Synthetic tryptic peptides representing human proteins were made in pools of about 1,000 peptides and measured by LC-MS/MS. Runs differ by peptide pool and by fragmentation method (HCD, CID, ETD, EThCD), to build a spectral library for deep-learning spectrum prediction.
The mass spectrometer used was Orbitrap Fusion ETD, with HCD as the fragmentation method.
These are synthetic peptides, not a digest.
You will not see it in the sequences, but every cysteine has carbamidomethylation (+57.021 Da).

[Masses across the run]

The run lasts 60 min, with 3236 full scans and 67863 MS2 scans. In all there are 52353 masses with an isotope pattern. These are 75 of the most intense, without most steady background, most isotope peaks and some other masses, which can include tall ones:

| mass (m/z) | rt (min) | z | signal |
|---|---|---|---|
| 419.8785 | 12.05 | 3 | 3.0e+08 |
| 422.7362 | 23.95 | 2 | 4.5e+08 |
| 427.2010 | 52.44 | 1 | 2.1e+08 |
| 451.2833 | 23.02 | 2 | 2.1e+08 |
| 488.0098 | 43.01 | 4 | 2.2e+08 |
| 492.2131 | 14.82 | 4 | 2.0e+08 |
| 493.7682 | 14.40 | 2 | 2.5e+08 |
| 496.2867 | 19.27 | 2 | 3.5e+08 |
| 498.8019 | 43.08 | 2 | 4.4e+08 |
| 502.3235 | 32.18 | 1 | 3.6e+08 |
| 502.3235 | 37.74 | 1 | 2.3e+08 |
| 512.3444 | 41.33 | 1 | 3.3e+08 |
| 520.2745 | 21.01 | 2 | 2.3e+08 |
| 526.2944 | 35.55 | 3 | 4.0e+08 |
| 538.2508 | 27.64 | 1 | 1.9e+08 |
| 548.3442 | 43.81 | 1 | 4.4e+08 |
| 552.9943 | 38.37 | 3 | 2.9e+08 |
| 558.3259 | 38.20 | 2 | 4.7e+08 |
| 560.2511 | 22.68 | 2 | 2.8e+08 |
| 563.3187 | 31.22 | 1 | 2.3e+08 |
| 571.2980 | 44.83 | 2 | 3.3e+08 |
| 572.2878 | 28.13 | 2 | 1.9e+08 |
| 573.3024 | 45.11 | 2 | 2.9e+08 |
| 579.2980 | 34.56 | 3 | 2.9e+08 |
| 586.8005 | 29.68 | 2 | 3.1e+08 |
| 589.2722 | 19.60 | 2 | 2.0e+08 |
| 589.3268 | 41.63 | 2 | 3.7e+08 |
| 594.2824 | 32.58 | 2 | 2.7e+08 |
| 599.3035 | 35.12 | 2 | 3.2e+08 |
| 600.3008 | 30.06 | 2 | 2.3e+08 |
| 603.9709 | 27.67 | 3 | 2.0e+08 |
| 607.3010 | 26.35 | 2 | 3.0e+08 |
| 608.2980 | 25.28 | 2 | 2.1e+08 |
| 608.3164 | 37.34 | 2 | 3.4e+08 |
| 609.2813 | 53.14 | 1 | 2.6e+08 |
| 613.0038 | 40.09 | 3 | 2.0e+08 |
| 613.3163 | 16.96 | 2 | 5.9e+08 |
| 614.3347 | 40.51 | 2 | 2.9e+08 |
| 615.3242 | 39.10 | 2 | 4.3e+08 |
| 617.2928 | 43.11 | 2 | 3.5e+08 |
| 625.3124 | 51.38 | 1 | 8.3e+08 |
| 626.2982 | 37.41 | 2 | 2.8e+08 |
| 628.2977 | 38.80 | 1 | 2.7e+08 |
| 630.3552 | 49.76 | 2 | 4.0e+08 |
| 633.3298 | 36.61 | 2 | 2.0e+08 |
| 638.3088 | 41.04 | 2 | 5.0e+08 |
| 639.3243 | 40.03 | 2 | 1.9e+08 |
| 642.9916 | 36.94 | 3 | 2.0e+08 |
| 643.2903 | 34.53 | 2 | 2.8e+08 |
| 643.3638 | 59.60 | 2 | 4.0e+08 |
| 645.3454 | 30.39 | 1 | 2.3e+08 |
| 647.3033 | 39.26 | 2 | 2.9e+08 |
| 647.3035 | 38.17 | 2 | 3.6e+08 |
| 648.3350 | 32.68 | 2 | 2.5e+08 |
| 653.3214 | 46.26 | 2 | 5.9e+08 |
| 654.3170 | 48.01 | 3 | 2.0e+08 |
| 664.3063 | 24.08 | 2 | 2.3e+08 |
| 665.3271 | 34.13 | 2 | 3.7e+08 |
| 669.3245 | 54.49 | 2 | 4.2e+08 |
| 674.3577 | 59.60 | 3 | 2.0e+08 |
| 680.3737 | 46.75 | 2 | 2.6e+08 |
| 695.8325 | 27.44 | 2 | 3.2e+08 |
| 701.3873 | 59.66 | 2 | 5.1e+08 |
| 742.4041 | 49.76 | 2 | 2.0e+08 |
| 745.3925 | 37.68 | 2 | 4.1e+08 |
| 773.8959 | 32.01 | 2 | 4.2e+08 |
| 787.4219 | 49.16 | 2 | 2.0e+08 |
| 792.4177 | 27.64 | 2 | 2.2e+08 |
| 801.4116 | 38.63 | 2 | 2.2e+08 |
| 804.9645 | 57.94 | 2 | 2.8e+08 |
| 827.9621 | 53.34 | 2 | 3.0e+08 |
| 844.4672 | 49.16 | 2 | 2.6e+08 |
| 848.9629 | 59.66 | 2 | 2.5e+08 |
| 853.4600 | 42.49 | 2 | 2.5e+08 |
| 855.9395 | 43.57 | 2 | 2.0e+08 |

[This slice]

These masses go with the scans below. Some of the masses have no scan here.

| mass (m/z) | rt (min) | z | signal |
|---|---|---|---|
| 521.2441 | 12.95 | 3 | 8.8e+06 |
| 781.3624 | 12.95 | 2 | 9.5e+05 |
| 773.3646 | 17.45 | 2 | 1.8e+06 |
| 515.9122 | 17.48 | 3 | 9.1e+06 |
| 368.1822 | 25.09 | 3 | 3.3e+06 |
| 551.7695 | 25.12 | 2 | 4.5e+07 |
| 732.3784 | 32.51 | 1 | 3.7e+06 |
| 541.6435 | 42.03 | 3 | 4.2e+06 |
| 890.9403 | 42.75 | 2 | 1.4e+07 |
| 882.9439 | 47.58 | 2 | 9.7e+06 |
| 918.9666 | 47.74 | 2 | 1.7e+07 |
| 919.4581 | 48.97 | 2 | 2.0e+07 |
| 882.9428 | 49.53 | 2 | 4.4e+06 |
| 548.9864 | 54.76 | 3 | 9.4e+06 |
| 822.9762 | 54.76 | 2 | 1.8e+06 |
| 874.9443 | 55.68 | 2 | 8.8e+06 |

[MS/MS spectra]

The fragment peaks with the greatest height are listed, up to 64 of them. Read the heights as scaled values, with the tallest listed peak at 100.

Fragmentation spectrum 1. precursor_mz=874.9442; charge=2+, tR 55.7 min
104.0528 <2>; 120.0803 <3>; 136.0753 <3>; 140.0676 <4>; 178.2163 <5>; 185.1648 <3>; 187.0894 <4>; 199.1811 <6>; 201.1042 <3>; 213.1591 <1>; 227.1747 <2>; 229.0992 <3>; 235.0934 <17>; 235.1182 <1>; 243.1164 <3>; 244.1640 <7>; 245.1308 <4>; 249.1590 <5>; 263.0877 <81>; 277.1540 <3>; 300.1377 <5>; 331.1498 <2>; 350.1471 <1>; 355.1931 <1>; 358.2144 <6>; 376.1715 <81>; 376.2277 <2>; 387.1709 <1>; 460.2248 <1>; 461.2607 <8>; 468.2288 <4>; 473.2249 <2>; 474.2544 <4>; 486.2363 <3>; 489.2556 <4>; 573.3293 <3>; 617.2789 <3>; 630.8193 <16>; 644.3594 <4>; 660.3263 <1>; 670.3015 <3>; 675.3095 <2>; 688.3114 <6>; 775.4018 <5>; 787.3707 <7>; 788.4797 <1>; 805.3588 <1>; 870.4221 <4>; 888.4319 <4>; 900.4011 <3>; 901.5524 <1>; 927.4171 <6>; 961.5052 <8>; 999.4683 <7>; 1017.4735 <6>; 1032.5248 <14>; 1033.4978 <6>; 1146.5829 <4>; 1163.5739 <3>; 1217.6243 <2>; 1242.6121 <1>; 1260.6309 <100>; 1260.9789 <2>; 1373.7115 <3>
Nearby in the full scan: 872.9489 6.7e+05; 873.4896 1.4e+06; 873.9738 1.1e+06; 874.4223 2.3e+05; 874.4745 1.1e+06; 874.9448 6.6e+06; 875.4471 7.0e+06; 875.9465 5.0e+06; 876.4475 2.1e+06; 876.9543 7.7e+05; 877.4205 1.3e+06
Best candidate: MMLIPMASVMAVTEPK (confidence 0.99)
Identified fragments: imm M at 104.0528; int(LI-CO) at 199.1811; int(PM-CO) at 201.1042; int(LI) at 227.1747; int(PM) at 229.0992; a2 at 235.0934; y2 at 244.1640; int(ML) at 245.1308; b2 at 263.0877; int(PMA) at 300.1377; y3-H2O at 355.1931; int(MLI) at 358.2144; b3 at 376.1715; int(PMAS) at 387.1709; a4 at 461.2607; y4 at 474.2544; int(PMASV) at 486.2363; b4 at 489.2556; y5 at 573.3293; int(PMASVM) at 617.2789; y12(2+) at 630.8193; y6 at 644.3594; y7 at 775.4018; y9 at 961.5052; y11 at 1163.5739; y12-H2O at 1242.6121; y12 at 1260.6309; y13 at 1373.7115

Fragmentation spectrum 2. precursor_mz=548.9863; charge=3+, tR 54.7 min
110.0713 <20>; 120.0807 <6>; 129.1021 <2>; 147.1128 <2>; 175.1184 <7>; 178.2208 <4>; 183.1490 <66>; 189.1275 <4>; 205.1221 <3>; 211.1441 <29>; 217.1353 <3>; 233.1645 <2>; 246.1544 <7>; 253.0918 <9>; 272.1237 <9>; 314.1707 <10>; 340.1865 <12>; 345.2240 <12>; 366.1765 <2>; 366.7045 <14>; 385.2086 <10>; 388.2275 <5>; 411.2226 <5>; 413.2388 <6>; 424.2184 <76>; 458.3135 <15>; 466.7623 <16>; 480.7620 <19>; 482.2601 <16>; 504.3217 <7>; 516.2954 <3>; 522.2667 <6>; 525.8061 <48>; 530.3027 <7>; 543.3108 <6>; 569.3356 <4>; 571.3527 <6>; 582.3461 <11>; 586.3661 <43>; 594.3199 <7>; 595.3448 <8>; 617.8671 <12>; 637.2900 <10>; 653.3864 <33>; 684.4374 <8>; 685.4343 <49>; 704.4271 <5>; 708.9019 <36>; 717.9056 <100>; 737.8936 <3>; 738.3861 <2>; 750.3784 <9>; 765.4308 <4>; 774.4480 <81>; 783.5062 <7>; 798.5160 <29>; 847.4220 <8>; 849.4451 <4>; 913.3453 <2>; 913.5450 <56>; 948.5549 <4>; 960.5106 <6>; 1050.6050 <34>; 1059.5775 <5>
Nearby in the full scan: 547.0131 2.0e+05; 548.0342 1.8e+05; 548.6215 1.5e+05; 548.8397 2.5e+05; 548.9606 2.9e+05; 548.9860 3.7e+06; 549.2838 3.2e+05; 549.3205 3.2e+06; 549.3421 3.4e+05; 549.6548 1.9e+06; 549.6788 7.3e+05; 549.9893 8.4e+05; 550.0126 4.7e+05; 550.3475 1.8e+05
Best candidate: PLEAAIHDIVQLVAR (confidence 0.99)
Identified fragments: imm H at 110.0713; y1 at 175.1184; a2 at 183.1490; b2 at 211.1441; y2 at 246.1544; int(HD) at 253.0918; int(EAA) at 272.1237; int(LEA) at 314.1707; b3 at 340.1865; y3 at 345.2240; int(IHD) at 366.1765; b7(2+) at 366.7045; int(LEAA) at 385.2086; b4 at 411.2226; b8(2+) at 424.2184; b9(2+) at 480.7620; b5 at 482.2601; y9(2+) at 525.8061; parent-NH3(3+) at 543.3108; y5-NH3 at 569.3356; y10(2+) at 582.3461; y5 at 586.3661; b11(2+) at 594.3199; b6 at 595.3448; y11(2+) at 617.8671; y12(2+) at 653.3864; y6 at 685.4343; y13-H2O(2+) at 708.9019; y13(2+) at 717.9056; y14(2+) at 774.4480; y7 at 798.5160; b8 at 847.4220; y8 at 913.5450; b9 at 960.5106; y9 at 1050.6050; b10 at 1059.5775

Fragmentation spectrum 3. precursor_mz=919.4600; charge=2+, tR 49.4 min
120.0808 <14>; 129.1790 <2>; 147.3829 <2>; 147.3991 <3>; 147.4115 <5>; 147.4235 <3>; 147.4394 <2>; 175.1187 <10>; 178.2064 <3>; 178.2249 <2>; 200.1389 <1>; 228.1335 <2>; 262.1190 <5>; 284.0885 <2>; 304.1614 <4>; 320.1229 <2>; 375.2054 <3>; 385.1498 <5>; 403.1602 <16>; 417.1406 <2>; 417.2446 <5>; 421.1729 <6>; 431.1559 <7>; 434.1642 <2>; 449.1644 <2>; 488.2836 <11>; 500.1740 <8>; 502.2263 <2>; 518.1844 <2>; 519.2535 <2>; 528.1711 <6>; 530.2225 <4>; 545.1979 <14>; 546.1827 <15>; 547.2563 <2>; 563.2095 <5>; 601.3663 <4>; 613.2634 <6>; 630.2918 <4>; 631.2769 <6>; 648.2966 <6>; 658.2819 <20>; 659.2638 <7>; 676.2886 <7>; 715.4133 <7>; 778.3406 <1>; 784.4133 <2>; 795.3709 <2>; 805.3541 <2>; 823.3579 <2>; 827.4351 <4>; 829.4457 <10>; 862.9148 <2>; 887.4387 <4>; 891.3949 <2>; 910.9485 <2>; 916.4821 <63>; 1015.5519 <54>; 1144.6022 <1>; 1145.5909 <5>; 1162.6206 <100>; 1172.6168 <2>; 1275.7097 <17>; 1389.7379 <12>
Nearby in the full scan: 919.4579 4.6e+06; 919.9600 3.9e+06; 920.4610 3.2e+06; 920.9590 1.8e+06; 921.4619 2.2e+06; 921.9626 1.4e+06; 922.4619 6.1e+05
Best candidate: EN(deam)GFNIFVSNNIALER (confidence 0.95)
Identified fragments: imm F at 120.0808; y1 at 175.1187; int(NI-CO) at 200.1389; int(NI) at 228.1335; int(FN) at 262.1190; b3-H2O at 284.0885; y2 at 304.1614; int(N(deam)GF) at 320.1229; int(FNI) at 375.2054; y3 at 417.2446; a4 at 421.1729; b4-H2O at 431.1559; int(N(deam)GFN) at 434.1642; b4 at 449.1644; y4 at 488.2836; b5-H2O at 545.1979; b5-NH3 at 546.1827; b5 at 563.2095; y5 at 601.3663; a6 at 648.2966; b6-H2O at 658.2819; b6-NH3 at 659.2638; b6 at 676.2886; y6 at 715.4133; a7 at 795.3709; b7-H2O at 805.3541; b7 at 823.3579; y7 at 829.4457; parent-NH3(2+) at 910.9485; y8 at 916.4821; y9 at 1015.5519; y10-H2O at 1144.6022; y10-NH3 at 1145.5909; y10 at 1162.6206; y11 at 1275.7097; y12 at 1389.7379

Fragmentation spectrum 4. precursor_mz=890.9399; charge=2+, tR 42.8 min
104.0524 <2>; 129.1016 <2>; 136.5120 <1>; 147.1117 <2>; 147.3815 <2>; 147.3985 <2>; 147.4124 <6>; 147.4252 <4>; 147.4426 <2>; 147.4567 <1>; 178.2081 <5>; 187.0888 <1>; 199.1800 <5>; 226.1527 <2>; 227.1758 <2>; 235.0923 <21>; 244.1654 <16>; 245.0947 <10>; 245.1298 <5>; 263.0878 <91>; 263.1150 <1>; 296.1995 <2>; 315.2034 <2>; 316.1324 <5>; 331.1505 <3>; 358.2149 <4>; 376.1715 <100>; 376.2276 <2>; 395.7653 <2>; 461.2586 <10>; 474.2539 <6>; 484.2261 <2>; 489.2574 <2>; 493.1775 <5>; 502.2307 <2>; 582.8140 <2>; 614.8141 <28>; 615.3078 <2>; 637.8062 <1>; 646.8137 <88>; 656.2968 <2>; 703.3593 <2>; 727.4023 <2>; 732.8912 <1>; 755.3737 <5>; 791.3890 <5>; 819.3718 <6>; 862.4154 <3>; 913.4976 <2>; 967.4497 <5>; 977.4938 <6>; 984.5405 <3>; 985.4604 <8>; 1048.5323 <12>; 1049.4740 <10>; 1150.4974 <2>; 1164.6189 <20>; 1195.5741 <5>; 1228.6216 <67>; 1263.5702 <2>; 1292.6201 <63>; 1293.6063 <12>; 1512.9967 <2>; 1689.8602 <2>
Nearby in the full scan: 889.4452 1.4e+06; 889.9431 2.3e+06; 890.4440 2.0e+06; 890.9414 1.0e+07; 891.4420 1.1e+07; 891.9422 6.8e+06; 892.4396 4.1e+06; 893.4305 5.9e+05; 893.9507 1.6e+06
Against scan 1, this peptide measures about 31.99 Da heavier. Recurring here: that scan's b2, b3, b4, y2 and y4. Shifted by that mass, divided by the ion's charge: that scan's y11 to 1195.5741, y12 to 1292.6201, y12(2+) to 646.8137.
Best candidate: MMLIPM(ox)ASVM(ox)AVTEPK (confidence 0.99)
Identified fragments: imm M at 104.0524; y1-H2O at 129.1016; y1 at 147.1117; int(LI-CO) at 199.1800; y2-H2O at 226.1527; int(LI) at 227.1758; a2 at 235.0923; y2 at 244.1654; int(PM(ox)) at 245.0947; int(ML) at 245.1298; b2 at 263.0878; int(PM(ox)A) at 316.1324; int(MLI) at 358.2149; b3 at 376.1715; a4 at 461.2586; y4 at 474.2539; b4 at 489.2574; int(PM(ox)ASV) at 502.2307; y12-CH4SO(2+) at 614.8141; y12-CH4SO(2+) iso1 at 615.3078; y12-H2O(2+) at 637.8062; y12(2+) at 646.8137; y13(2+) at 703.3593; y7-CH4SO at 727.4023; y7 at 791.3890; y9-CH4SO at 913.4976; y9 at 977.4938; y10-CH4SO at 984.5405; y10 at 1048.5323; y11 at 1195.5741; y12-CH4SO at 1228.6216; y12 at 1292.6201; y12 iso1 at 1293.6063

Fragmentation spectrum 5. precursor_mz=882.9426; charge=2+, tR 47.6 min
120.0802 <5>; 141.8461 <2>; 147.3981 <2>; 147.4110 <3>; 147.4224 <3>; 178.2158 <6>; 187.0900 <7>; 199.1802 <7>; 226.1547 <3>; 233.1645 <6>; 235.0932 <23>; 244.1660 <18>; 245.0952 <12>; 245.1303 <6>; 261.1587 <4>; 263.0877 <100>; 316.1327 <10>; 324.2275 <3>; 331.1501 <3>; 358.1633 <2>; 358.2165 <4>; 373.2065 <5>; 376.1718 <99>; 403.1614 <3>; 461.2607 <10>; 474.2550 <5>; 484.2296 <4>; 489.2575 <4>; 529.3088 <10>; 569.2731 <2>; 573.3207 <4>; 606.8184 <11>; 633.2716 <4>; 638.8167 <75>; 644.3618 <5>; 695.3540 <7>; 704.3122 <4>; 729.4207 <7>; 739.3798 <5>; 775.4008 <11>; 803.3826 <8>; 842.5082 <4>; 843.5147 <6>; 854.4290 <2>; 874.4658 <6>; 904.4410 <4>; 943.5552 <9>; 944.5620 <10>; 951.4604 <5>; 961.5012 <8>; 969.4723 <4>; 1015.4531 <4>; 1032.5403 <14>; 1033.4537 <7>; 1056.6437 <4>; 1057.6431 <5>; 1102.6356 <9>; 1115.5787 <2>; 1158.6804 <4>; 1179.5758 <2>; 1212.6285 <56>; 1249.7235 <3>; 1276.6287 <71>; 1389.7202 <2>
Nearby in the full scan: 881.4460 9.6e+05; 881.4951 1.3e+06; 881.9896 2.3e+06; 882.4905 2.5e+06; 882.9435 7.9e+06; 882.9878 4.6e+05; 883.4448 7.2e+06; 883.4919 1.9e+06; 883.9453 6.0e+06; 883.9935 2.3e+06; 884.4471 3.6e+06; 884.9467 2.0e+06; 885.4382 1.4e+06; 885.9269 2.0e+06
Compared with scan 4, this peptide measures about 15.99 Da lighter. Shared peaks include scan 4's b2, b3, b4, y2 and y4. Shifted by that mass: scan 4's y7 to 775.4008, y9 to 961.5012, y10 to 1032.5403, y11 to 1179.5758, y12 to 1276.6287.
Best candidate: MMLIPM(ox)ASVMAVTEPK (confidence 0.99)
Identified fragments: y2-H2O at 226.1547; a2 at 235.0932; y2 at 244.1660; int(PM(ox)) at 245.0952; int(ML) at 245.1303; b2 at 263.0877; int(PM(ox)A) at 316.1327; int(LIP) at 324.2275; b3-H2O at 358.1633; int(MLI) at 358.2165; y3 at 373.2065; b3 at 376.1718; int(PM(ox)AS) at 403.1614; a4 at 461.2607; y4 at 474.2550; b4 at 489.2575; y5 at 573.3207; y12-CH4SO(2+) at 606.8184; int(PM(ox)ASVM) at 633.2716; y12(2+) at 638.8167; y6 at 644.3618; y13(2+) at 695.3540; y7 at 775.4008; y8 at 874.4658; y9 at 961.5012; y10 at 1032.5403; y11-CH4SO at 1115.5787; y11 at 1179.5758; y12-CH4SO at 1212.6285; y12 at 1276.6287; y13 at 1389.7202
Further peaks fit a co-eluting peptide: FLEDTTLTITVPAVSR, 2+, precursor 881.98. Ions: b2 at 261.1587; y5 at 529.3088; y7 at 729.4207; y8 at 842.5082; y9 at 943.5552; y10 at 1056.6437

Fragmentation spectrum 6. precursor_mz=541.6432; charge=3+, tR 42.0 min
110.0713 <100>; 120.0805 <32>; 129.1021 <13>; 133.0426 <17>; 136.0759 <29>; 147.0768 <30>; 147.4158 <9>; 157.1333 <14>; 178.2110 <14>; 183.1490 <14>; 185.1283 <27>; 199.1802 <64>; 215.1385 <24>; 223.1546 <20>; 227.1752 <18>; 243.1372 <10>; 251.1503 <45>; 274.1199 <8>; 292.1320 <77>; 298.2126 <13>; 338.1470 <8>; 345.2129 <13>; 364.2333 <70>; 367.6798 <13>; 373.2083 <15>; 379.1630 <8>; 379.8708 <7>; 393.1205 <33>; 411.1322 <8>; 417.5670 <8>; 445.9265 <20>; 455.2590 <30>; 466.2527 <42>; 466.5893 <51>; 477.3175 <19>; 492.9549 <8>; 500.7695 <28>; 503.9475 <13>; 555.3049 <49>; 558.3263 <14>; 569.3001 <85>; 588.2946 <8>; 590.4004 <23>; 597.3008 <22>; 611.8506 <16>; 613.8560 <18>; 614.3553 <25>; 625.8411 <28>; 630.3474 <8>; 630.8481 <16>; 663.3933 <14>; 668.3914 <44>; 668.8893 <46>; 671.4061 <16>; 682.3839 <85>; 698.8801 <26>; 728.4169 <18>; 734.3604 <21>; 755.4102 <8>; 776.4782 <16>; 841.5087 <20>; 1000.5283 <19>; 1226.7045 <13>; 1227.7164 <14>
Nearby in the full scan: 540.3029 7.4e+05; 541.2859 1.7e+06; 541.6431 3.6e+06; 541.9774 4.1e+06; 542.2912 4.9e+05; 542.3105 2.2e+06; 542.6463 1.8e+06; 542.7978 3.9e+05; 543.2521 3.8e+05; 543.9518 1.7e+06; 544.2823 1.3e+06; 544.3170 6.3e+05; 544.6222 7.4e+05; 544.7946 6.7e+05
Best candidate: LLHLIWIHAEHLAG (confidence 0.99)
Identified fragments: imm H at 110.0713; y2 at 147.0768; a2 at 199.1802; b2 at 227.1752; int(HAE) at 338.1470; b3 at 364.2333; y7(2+) at 367.6798; y12(3+) at 466.2527; y12(3+) iso1 at 466.5893; b4 at 477.3175; y13(3+) at 503.9475; b5 at 590.4004; y6 at 597.3008; b10(2+) at 613.8560; b10(2+) iso1 at 614.3553; y11(2+) at 630.3474; b11(2+) at 682.3839; y12(2+) at 698.8801; y7 at 734.3604; y13(2+) at 755.4102; b6 at 776.4782; b10 at 1226.7045; b10 iso1 at 1227.7164

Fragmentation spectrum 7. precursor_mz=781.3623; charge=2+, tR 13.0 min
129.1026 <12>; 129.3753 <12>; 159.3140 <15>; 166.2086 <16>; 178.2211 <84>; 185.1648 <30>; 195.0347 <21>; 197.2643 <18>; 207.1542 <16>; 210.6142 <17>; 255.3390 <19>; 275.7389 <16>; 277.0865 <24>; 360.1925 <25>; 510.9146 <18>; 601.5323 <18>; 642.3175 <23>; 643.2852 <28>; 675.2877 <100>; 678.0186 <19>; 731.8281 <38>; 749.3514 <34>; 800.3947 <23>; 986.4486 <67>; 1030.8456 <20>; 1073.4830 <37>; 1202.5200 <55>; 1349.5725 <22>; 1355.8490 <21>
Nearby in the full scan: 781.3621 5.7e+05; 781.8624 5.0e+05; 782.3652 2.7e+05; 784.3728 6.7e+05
Best candidate: VIM(ox)ESGESAASHEAK (confidence 0.99)
Identified fragments: y1-H2O at 129.1026; a2 at 185.1648; int(M(ox)E) at 277.0865; b3 at 360.1925; y6 at 642.3175; y13-CH4SO(2+) at 643.2852; y13(2+) at 675.2877; y14(2+) at 731.8281; parent-CH4SO(2+) at 749.3514; y8 at 800.3947; y10 at 986.4486; y11 at 1073.4830; y12 at 1202.5200; y13 at 1349.5725

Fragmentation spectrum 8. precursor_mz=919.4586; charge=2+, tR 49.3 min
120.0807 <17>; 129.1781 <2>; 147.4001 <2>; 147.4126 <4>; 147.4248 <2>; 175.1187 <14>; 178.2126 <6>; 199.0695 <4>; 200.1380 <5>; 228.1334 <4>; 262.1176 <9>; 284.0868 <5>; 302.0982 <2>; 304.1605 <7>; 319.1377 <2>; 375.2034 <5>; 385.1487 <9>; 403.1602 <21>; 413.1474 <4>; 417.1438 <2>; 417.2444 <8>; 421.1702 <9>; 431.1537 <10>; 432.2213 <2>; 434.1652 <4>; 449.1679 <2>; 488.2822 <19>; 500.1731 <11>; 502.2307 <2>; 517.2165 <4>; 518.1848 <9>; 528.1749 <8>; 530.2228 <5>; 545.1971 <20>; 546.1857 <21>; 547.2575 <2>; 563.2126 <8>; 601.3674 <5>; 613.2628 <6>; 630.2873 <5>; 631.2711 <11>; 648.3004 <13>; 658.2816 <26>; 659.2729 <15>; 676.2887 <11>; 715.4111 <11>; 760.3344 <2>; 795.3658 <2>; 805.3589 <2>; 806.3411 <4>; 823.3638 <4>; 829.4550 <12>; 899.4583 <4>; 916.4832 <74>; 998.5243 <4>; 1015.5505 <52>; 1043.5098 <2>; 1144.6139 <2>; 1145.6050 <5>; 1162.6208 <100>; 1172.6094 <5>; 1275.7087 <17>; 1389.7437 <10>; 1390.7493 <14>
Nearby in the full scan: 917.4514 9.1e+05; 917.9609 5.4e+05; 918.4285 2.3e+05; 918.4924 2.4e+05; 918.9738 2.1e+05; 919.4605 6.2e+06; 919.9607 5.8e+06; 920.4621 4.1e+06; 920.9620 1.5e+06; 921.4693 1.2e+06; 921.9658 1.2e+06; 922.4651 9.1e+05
Same precursor as scan 3 and at about the same time. Recurring here: that scan's y5, y6, y7, y8, y9, y10, y11 and y12.
Best candidate: EN(deam)GFNIFVSNNIALER (confidence 0.98)
Identified fragments: imm F at 120.0807; y1 at 175.1187; int(NI-CO) at 200.1380; int(NI) at 228.1334; int(FN) at 262.1176; b3-H2O at 284.0868; b3 at 302.0982; y2 at 304.1605; int(GFN) at 319.1377; int(FNI) at 375.2034; y3 at 417.2444; a4 at 421.1702; b4-H2O at 431.1537; int(GFNI) at 432.2213; int(N(deam)GFN) at 434.1652; b4 at 449.1679; y4 at 488.2822; b5-H2O at 545.1971; b5-NH3 at 546.1857; b5 at 563.2126; y5 at 601.3674; a6 at 648.3004; b6-H2O at 658.2816; b6-NH3 at 659.2729; b6 at 676.2887; y6 at 715.4111; a7 at 795.3658; b7-H2O at 805.3589; b7-NH3 at 806.3411; b7 at 823.3638; y7 at 829.4550; y8-NH3 at 899.4583; y8 at 916.4832; y9-NH3 at 998.5243; y9 at 1015.5505; y10-H2O at 1144.6139; y10-NH3 at 1145.6050; y10 at 1162.6208; y11 at 1275.7087; y12 at 1389.7437; y12 iso1 at 1390.7493

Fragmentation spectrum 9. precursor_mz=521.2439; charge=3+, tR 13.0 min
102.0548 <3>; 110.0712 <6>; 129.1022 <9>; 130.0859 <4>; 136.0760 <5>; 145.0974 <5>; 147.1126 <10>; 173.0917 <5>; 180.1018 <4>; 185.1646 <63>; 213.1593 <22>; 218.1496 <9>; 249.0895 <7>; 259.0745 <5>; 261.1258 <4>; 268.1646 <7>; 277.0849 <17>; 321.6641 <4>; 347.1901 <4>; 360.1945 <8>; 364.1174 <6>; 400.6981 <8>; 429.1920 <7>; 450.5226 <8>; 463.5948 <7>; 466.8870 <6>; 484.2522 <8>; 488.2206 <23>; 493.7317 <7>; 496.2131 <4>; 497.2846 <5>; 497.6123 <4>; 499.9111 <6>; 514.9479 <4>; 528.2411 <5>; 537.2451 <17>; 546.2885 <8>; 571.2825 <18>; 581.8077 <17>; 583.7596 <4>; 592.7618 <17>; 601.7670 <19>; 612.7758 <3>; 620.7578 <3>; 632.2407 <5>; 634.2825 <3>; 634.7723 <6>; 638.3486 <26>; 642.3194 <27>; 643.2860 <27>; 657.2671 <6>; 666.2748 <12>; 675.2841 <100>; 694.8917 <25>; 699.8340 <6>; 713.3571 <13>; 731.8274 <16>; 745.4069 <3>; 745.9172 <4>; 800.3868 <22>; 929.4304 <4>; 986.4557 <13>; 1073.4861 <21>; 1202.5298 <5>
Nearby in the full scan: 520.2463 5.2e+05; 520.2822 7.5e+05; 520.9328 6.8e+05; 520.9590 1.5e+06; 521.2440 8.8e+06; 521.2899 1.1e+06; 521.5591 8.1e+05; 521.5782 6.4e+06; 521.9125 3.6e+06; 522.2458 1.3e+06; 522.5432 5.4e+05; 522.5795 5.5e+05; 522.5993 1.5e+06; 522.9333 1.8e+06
The same neutral mass as scan 7, at another charge and at about the same time. Shared peaks include that scan's b3, y6, y8, y10, y11, y12, y13(2+) and y14(2+).
Best candidate: VIM(ox)ESGESAASHEAK (confidence 0.99)
Identified fragments: imm E at 102.0548; imm H at 110.0712; y1-H2O at 129.1022; y1-NH3 at 130.0859; y1 at 147.1126; a2 at 185.1646; b2 at 213.1593; y2 at 218.1496; int(M(ox)E-CO) at 249.0895; int(M(ox)E-H2O) at 259.0745; int(IM(ox)) at 261.1258; int(M(ox)E) at 277.0849; y6(2+) at 321.6641; y3 at 347.1901; b3 at 360.1945; int(M(ox)ES) at 364.1174; y8(2+) at 400.6981; y13(3+) at 450.5226; y4 at 484.2522; y14(3+) at 488.2206; y10(2+) at 493.7317; parent-CH4SO(3+) at 499.9111; y11-H2O(2+) at 528.2411; y11(2+) at 537.2451; y5 at 571.2825; y12-H2O(2+) at 592.7618; y12(2+) at 601.7670; y6 at 642.3194; y13-CH4SO(2+) at 643.2860; y13-H2O(2+) at 666.2748; y13(2+) at 675.2841; y14-CH4SO(2+) at 699.8340; y7 at 713.3571; y14(2+) at 731.8274; y8 at 800.3868; y9 at 929.4304; y10 at 986.4557; y11 at 1073.4861; y12 at 1202.5298

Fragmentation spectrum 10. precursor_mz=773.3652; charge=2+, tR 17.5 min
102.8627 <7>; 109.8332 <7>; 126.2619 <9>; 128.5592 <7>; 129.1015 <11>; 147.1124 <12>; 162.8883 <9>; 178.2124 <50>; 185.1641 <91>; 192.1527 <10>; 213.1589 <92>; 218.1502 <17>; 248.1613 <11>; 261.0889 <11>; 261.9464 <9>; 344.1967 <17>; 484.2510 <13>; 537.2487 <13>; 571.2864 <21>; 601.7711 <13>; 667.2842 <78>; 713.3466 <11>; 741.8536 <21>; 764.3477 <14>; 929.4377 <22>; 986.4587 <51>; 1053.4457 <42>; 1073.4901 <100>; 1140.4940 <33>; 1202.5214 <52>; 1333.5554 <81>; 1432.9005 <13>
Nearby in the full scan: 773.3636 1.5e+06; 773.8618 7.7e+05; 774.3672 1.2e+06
Against scan 9, this peptide measures about 15.99 Da lighter. The peaks in common include scan 9's y5, y7, y9, y10, y11, y11(2+), y12 and y12(2+). Shifted by that mass, divided by the ion's charge: that scan's b3 to 344.1967, y13(2+) to 667.2842.
Best candidate: VIMESGESAASHEAK (confidence 0.99)
Identified fragments: y1-H2O at 129.1015; y1 at 147.1124; a2 at 185.1641; b2 at 213.1589; y2 at 218.1502; int(ME) at 261.0889; b3 at 344.1967; y4 at 484.2510; y11(2+) at 537.2487; y5 at 571.2864; y12(2+) at 601.7711; y13(2+) at 667.2842; y7 at 713.3466; parent-H2O(2+) at 764.3477; y9 at 929.4377; y10 at 986.4587; y11 at 1073.4901; y12 at 1202.5214; y13 at 1333.5554

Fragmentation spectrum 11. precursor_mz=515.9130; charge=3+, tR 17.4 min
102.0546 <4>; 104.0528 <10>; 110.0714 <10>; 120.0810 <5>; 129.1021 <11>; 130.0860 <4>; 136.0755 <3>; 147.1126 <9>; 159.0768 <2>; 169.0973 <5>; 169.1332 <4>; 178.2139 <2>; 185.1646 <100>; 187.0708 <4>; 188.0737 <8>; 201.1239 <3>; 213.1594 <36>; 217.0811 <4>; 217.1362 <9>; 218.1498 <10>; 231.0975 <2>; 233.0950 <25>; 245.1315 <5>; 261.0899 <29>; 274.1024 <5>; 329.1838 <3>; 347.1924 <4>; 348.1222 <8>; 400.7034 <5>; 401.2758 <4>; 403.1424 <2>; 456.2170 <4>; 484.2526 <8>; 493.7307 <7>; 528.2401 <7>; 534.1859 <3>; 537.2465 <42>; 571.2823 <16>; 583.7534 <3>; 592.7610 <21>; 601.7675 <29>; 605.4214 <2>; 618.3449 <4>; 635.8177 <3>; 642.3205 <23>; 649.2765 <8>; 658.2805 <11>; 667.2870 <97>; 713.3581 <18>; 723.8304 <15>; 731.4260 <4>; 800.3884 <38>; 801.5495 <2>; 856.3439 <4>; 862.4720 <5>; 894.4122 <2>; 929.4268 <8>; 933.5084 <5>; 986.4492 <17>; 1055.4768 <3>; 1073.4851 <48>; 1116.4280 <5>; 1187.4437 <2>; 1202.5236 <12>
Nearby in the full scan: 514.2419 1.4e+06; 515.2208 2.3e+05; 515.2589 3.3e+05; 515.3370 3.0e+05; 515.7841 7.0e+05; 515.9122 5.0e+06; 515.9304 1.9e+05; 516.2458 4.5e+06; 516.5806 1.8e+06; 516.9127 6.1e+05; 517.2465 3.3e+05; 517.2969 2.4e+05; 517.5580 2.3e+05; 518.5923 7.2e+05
Same neutral mass as scan 10, in a different charge state and at about the same time. Shared peaks include that scan's y7, y9, y10, y11, y11(2+), y12, y12(2+) and y13(2+).
Best candidate: VIMESGESAASHEAK (confidence 0.99)
Identified fragments: imm E at 102.0546; imm M at 104.0528; imm H at 110.0714; y1-H2O at 129.1021; y1-NH3 at 130.0860; y1 at 147.1126; int(SA) at 159.0768; a2 at 185.1646; int(GE) at 187.0708; y2-NH3 at 201.1239; b2 at 213.1594; int(ES) at 217.0811; int(IM-CO) at 217.1362; y2 at 218.1498; int(ME-CO) at 233.0950; int(IM) at 245.1315; int(ME) at 261.0899; int(ESG) at 274.1024; y3-H2O at 329.1838; y3 at 347.1924; int(MES) at 348.1222; int(ESGE) at 403.1424; y9-H2O(2+) at 456.2170; y4 at 484.2526; y10(2+) at 493.7307; y11-H2O(2+) at 528.2401; y11(2+) at 537.2465; y5 at 571.2823; y12-H2O(2+) at 592.7610; y12(2+) at 601.7675; y6 at 642.3205; y13-H2O(2+) at 658.2805; y13(2+) at 667.2870; y7 at 713.3581; y14(2+) at 723.8304; y8 at 800.3884; y9 at 929.4268; y10 at 986.4492; y11-H2O at 1055.4768; y11 at 1073.4851; y12 at 1202.5236

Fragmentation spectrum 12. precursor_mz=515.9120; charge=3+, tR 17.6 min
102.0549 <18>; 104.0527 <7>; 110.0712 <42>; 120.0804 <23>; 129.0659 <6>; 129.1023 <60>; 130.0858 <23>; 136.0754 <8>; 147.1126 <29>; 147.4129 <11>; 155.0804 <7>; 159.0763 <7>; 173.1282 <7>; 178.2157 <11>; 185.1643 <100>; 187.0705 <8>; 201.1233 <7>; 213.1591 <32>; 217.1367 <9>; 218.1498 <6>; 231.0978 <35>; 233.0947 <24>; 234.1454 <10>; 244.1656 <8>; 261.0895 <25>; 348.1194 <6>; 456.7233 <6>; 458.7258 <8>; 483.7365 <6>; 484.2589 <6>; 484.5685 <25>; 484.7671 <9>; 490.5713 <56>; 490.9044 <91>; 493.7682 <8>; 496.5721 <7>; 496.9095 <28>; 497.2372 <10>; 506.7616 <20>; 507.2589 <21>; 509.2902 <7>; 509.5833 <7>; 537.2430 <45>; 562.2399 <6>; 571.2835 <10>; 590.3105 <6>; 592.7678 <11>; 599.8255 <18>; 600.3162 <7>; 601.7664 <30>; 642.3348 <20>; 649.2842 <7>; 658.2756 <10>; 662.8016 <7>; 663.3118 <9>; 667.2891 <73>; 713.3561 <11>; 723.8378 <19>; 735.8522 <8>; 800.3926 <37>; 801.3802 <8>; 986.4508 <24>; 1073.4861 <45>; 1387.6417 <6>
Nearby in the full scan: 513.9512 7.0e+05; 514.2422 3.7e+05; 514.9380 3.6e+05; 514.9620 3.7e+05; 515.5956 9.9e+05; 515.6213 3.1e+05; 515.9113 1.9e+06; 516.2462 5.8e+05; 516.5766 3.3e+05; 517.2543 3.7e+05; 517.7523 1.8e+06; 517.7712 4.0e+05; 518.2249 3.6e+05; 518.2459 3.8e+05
The same neutral mass as scan 10, in a different charge state and at about the same time. The peaks in common include scan 10's y4, y5, y7, y10, y11, y11(2+), y12(2+) and y13(2+).
Best candidate: VIMESGESAASHEAK (confidence 0.99)
Identified fragments: imm E at 102.0549; imm M at 104.0527; imm H at 110.0712; y1-H2O at 129.1023; y1-NH3 at 130.0858; y1 at 147.1126; int(SA) at 159.0763; a2 at 185.1643; int(GE) at 187.0705; y2-NH3 at 201.1233; b2 at 213.1591; y2 at 218.1498; int(ME-CO) at 233.0947; int(ME) at 261.0895; int(MES) at 348.1194; y4 at 484.2589; y11(2+) at 537.2430; y5 at 571.2835; y12-H2O(2+) at 592.7678; y12(2+) at 601.7664; y13-H2O(2+) at 658.2756; y13(2+) at 667.2891; y7 at 713.3561; y14(2+) at 723.8378; y8 at 800.3926; y10 at 986.4508; y11 at 1073.4861

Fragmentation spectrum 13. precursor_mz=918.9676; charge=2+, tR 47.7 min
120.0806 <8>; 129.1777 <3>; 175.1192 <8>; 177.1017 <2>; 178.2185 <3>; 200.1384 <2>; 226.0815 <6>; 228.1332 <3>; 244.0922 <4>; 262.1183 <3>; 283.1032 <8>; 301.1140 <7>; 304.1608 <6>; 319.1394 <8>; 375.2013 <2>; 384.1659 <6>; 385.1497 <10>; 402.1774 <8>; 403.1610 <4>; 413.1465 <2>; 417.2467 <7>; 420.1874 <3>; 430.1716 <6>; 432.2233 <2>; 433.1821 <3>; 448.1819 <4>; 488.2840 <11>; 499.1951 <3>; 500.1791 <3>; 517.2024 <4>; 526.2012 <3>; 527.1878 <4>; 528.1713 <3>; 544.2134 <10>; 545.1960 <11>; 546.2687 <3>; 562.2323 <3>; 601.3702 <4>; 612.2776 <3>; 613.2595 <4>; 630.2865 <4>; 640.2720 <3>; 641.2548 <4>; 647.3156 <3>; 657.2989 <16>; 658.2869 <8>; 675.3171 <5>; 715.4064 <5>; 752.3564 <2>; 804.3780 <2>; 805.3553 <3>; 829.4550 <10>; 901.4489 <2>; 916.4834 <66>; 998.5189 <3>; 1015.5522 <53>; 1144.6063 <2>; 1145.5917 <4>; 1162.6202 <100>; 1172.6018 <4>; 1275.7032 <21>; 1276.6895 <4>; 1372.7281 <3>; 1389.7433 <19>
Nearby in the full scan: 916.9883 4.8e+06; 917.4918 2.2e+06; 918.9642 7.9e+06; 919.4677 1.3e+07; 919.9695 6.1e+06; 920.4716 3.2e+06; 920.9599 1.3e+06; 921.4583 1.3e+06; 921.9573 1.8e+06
Compared with scan 8, this peptide measures about 0.98 Da lighter. The peaks in common include that scan's y5, y6, y7, y8, y9, y10, y11 and y12. Shifted by that mass: that scan's b3 to 301.1140, b4 to 448.1819, b5 to 562.2323, b6 to 675.3171.
Best candidate: ENGFNIFVSNNIALER (confidence 0.99)
Identified fragments: imm F at 120.0806; y1 at 175.1192; int(NI-CO) at 200.1384; b2-H2O at 226.0815; int(NI) at 228.1332; b2 at 244.0922; int(FN) at 262.1183; b3-H2O at 283.1032; b3 at 301.1140; y2 at 304.1608; int(NGF) at 319.1394; int(FNI) at 375.2013; y3 at 417.2467; a4 at 420.1874; b4-H2O at 430.1716; int(GFNI) at 432.2233; int(NGFN) at 433.1821; b4 at 448.1819; y4 at 488.2840; b5-H2O at 544.2134; b5-NH3 at 545.1960; b5 at 562.2323; y5 at 601.3702; a6 at 647.3156; b6-H2O at 657.2989; b6-NH3 at 658.2869; b6 at 675.3171; y6 at 715.4064; b7-H2O at 804.3780; b7-NH3 at 805.3553; y7 at 829.4550; y8 at 916.4834; y9-NH3 at 998.5189; y9 at 1015.5522; y10-H2O at 1144.6063; y10-NH3 at 1145.5917; y10 at 1162.6202; y11 at 1275.7032; y11 iso1 at 1276.6895; y12-NH3 at 1372.7281; y12 at 1389.7433

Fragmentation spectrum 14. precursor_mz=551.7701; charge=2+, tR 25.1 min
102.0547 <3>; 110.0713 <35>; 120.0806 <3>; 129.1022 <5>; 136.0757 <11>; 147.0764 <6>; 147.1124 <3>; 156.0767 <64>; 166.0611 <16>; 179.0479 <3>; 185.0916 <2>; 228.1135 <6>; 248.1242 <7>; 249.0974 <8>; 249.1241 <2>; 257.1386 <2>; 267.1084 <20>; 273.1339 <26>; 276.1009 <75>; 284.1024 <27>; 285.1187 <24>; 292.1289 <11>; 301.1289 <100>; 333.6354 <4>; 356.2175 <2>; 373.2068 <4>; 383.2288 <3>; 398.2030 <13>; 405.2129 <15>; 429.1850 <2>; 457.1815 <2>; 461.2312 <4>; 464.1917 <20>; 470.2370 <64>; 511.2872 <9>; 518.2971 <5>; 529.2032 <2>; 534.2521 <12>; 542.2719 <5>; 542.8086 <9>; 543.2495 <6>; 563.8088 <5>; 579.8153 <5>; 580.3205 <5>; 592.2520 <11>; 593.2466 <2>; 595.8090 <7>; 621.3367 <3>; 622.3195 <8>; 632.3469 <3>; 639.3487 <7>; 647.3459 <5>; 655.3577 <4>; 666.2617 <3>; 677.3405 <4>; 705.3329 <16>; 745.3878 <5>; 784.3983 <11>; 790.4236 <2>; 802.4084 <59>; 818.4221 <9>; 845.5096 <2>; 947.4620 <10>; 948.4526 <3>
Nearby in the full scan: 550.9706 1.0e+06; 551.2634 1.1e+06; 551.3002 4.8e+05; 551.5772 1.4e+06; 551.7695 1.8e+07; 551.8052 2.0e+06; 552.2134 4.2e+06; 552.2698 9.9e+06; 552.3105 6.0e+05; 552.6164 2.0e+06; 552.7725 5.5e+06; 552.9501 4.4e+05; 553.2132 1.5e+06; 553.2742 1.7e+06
Best candidate: YHYQLIEH (confidence 0.99)
Identified fragments: imm E at 102.0547; imm H at 110.0713; imm Y at 136.0757; y1 at 156.0767; y2-H2O at 267.1084; a2 at 273.1339; y2 at 285.1187; int(YQ) at 292.1289; b2 at 301.1289; int(LIE) at 356.2175; y3 at 398.2030; int(YQL) at 405.2129; int(HYQ) at 429.1850; y7-H2O(2+) at 461.2312; b3 at 464.1917; y7(2+) at 470.2370; y4 at 511.2872; int(YQLI) at 518.2971; int(HYQL) at 542.2719; b4 at 592.2520; b4 iso1 at 593.2466; y5-H2O at 621.3367; y5-NH3 at 622.3195; y5 at 639.3487; a5 at 677.3405; b5 at 705.3329; y6-H2O at 784.3983; a6 at 790.4236; y6 at 802.4084; b6 at 818.4221; b7 at 947.4620; b7 iso1 at 948.4526

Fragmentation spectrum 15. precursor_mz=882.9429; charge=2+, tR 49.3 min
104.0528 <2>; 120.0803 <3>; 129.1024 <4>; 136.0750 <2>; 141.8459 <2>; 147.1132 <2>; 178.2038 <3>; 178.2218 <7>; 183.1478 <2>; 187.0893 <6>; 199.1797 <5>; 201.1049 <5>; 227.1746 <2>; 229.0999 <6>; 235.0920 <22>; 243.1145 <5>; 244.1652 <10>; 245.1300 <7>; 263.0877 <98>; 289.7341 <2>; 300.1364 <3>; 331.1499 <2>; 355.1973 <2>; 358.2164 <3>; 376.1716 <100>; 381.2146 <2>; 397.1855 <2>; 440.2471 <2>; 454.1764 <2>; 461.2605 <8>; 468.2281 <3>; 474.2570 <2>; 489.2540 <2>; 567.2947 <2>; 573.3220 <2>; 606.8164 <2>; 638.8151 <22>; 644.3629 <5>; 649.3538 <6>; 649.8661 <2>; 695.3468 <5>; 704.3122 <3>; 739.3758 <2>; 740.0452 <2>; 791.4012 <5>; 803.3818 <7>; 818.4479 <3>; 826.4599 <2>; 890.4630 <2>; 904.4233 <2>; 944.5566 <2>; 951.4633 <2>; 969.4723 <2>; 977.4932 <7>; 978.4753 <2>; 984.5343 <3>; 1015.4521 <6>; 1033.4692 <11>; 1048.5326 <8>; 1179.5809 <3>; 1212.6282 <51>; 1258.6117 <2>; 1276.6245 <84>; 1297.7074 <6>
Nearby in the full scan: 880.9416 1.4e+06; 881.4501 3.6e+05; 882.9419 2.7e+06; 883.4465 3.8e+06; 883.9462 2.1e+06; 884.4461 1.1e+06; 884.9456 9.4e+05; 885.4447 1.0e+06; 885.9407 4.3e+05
Same precursor as scan 5, but 2 min later. A modification may sit on another residue here, which would move the fragments between the two sites. Shared peaks include scan 5's b4, y2, y4, y5, y6, y11, y12 and y12(2+).
Best candidate: MMLIPMASVM(ox)AVTEPK (confidence 0.99)
Identified fragments: imm M at 104.0528; y1-H2O at 129.1024; y1 at 147.1132; int(LI-CO) at 199.1797; int(PM-CO) at 201.1049; int(LI) at 227.1746; int(PM) at 229.0999; a2 at 235.0920; y2 at 244.1652; int(ML) at 245.1300; b2 at 263.0877; int(PMA) at 300.1364; y3-H2O at 355.1973; int(MLI) at 358.2164; b3 at 376.1716; a4 at 461.2605; y4 at 474.2570; b4 at 489.2540; y5 at 573.3220; y12-CH4SO(2+) at 606.8164; y12(2+) at 638.8151; y6 at 644.3629; y7 at 791.4012; y8-CH4SO at 826.4599; y8 at 890.4630; y9 at 977.4932; y10-CH4SO at 984.5343; y10 at 1048.5326; y11 at 1179.5809; y12-CH4SO at 1212.6282; y12-H2O at 1258.6117; y12 at 1276.6245

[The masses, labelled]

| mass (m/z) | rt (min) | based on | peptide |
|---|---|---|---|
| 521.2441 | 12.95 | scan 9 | VIM(ox)ESGESAASHEAK |
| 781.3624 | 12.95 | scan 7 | VIM(ox)ESGESAASHEAK |
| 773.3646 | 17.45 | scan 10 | VIMESGESAASHEAK |
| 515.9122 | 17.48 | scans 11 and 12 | VIMESGESAASHEAK |
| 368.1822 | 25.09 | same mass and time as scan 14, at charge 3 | YHYQLIEH |
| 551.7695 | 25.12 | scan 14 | YHYQLIEH |
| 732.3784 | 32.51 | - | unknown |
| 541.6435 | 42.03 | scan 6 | LLHLIWIHAEHLAG |
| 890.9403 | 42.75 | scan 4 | MMLIPM(ox)ASVM(ox)AVTEPK |
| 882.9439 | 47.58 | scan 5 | MMLIPM(ox)ASVMAVTEPK |
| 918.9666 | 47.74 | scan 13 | ENGFNIFVSNNIALER |
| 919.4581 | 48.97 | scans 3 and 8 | EN(deam)GFNIFVSNNIALER |
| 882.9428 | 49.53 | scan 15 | MMLIPMASVM(ox)AVTEPK |
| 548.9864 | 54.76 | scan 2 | PLEAAIHDIVQLVAR |
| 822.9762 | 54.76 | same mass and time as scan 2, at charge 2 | PLEAAIHDIVQLVAR |
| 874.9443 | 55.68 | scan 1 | MMLIPMASVMAVTEPK |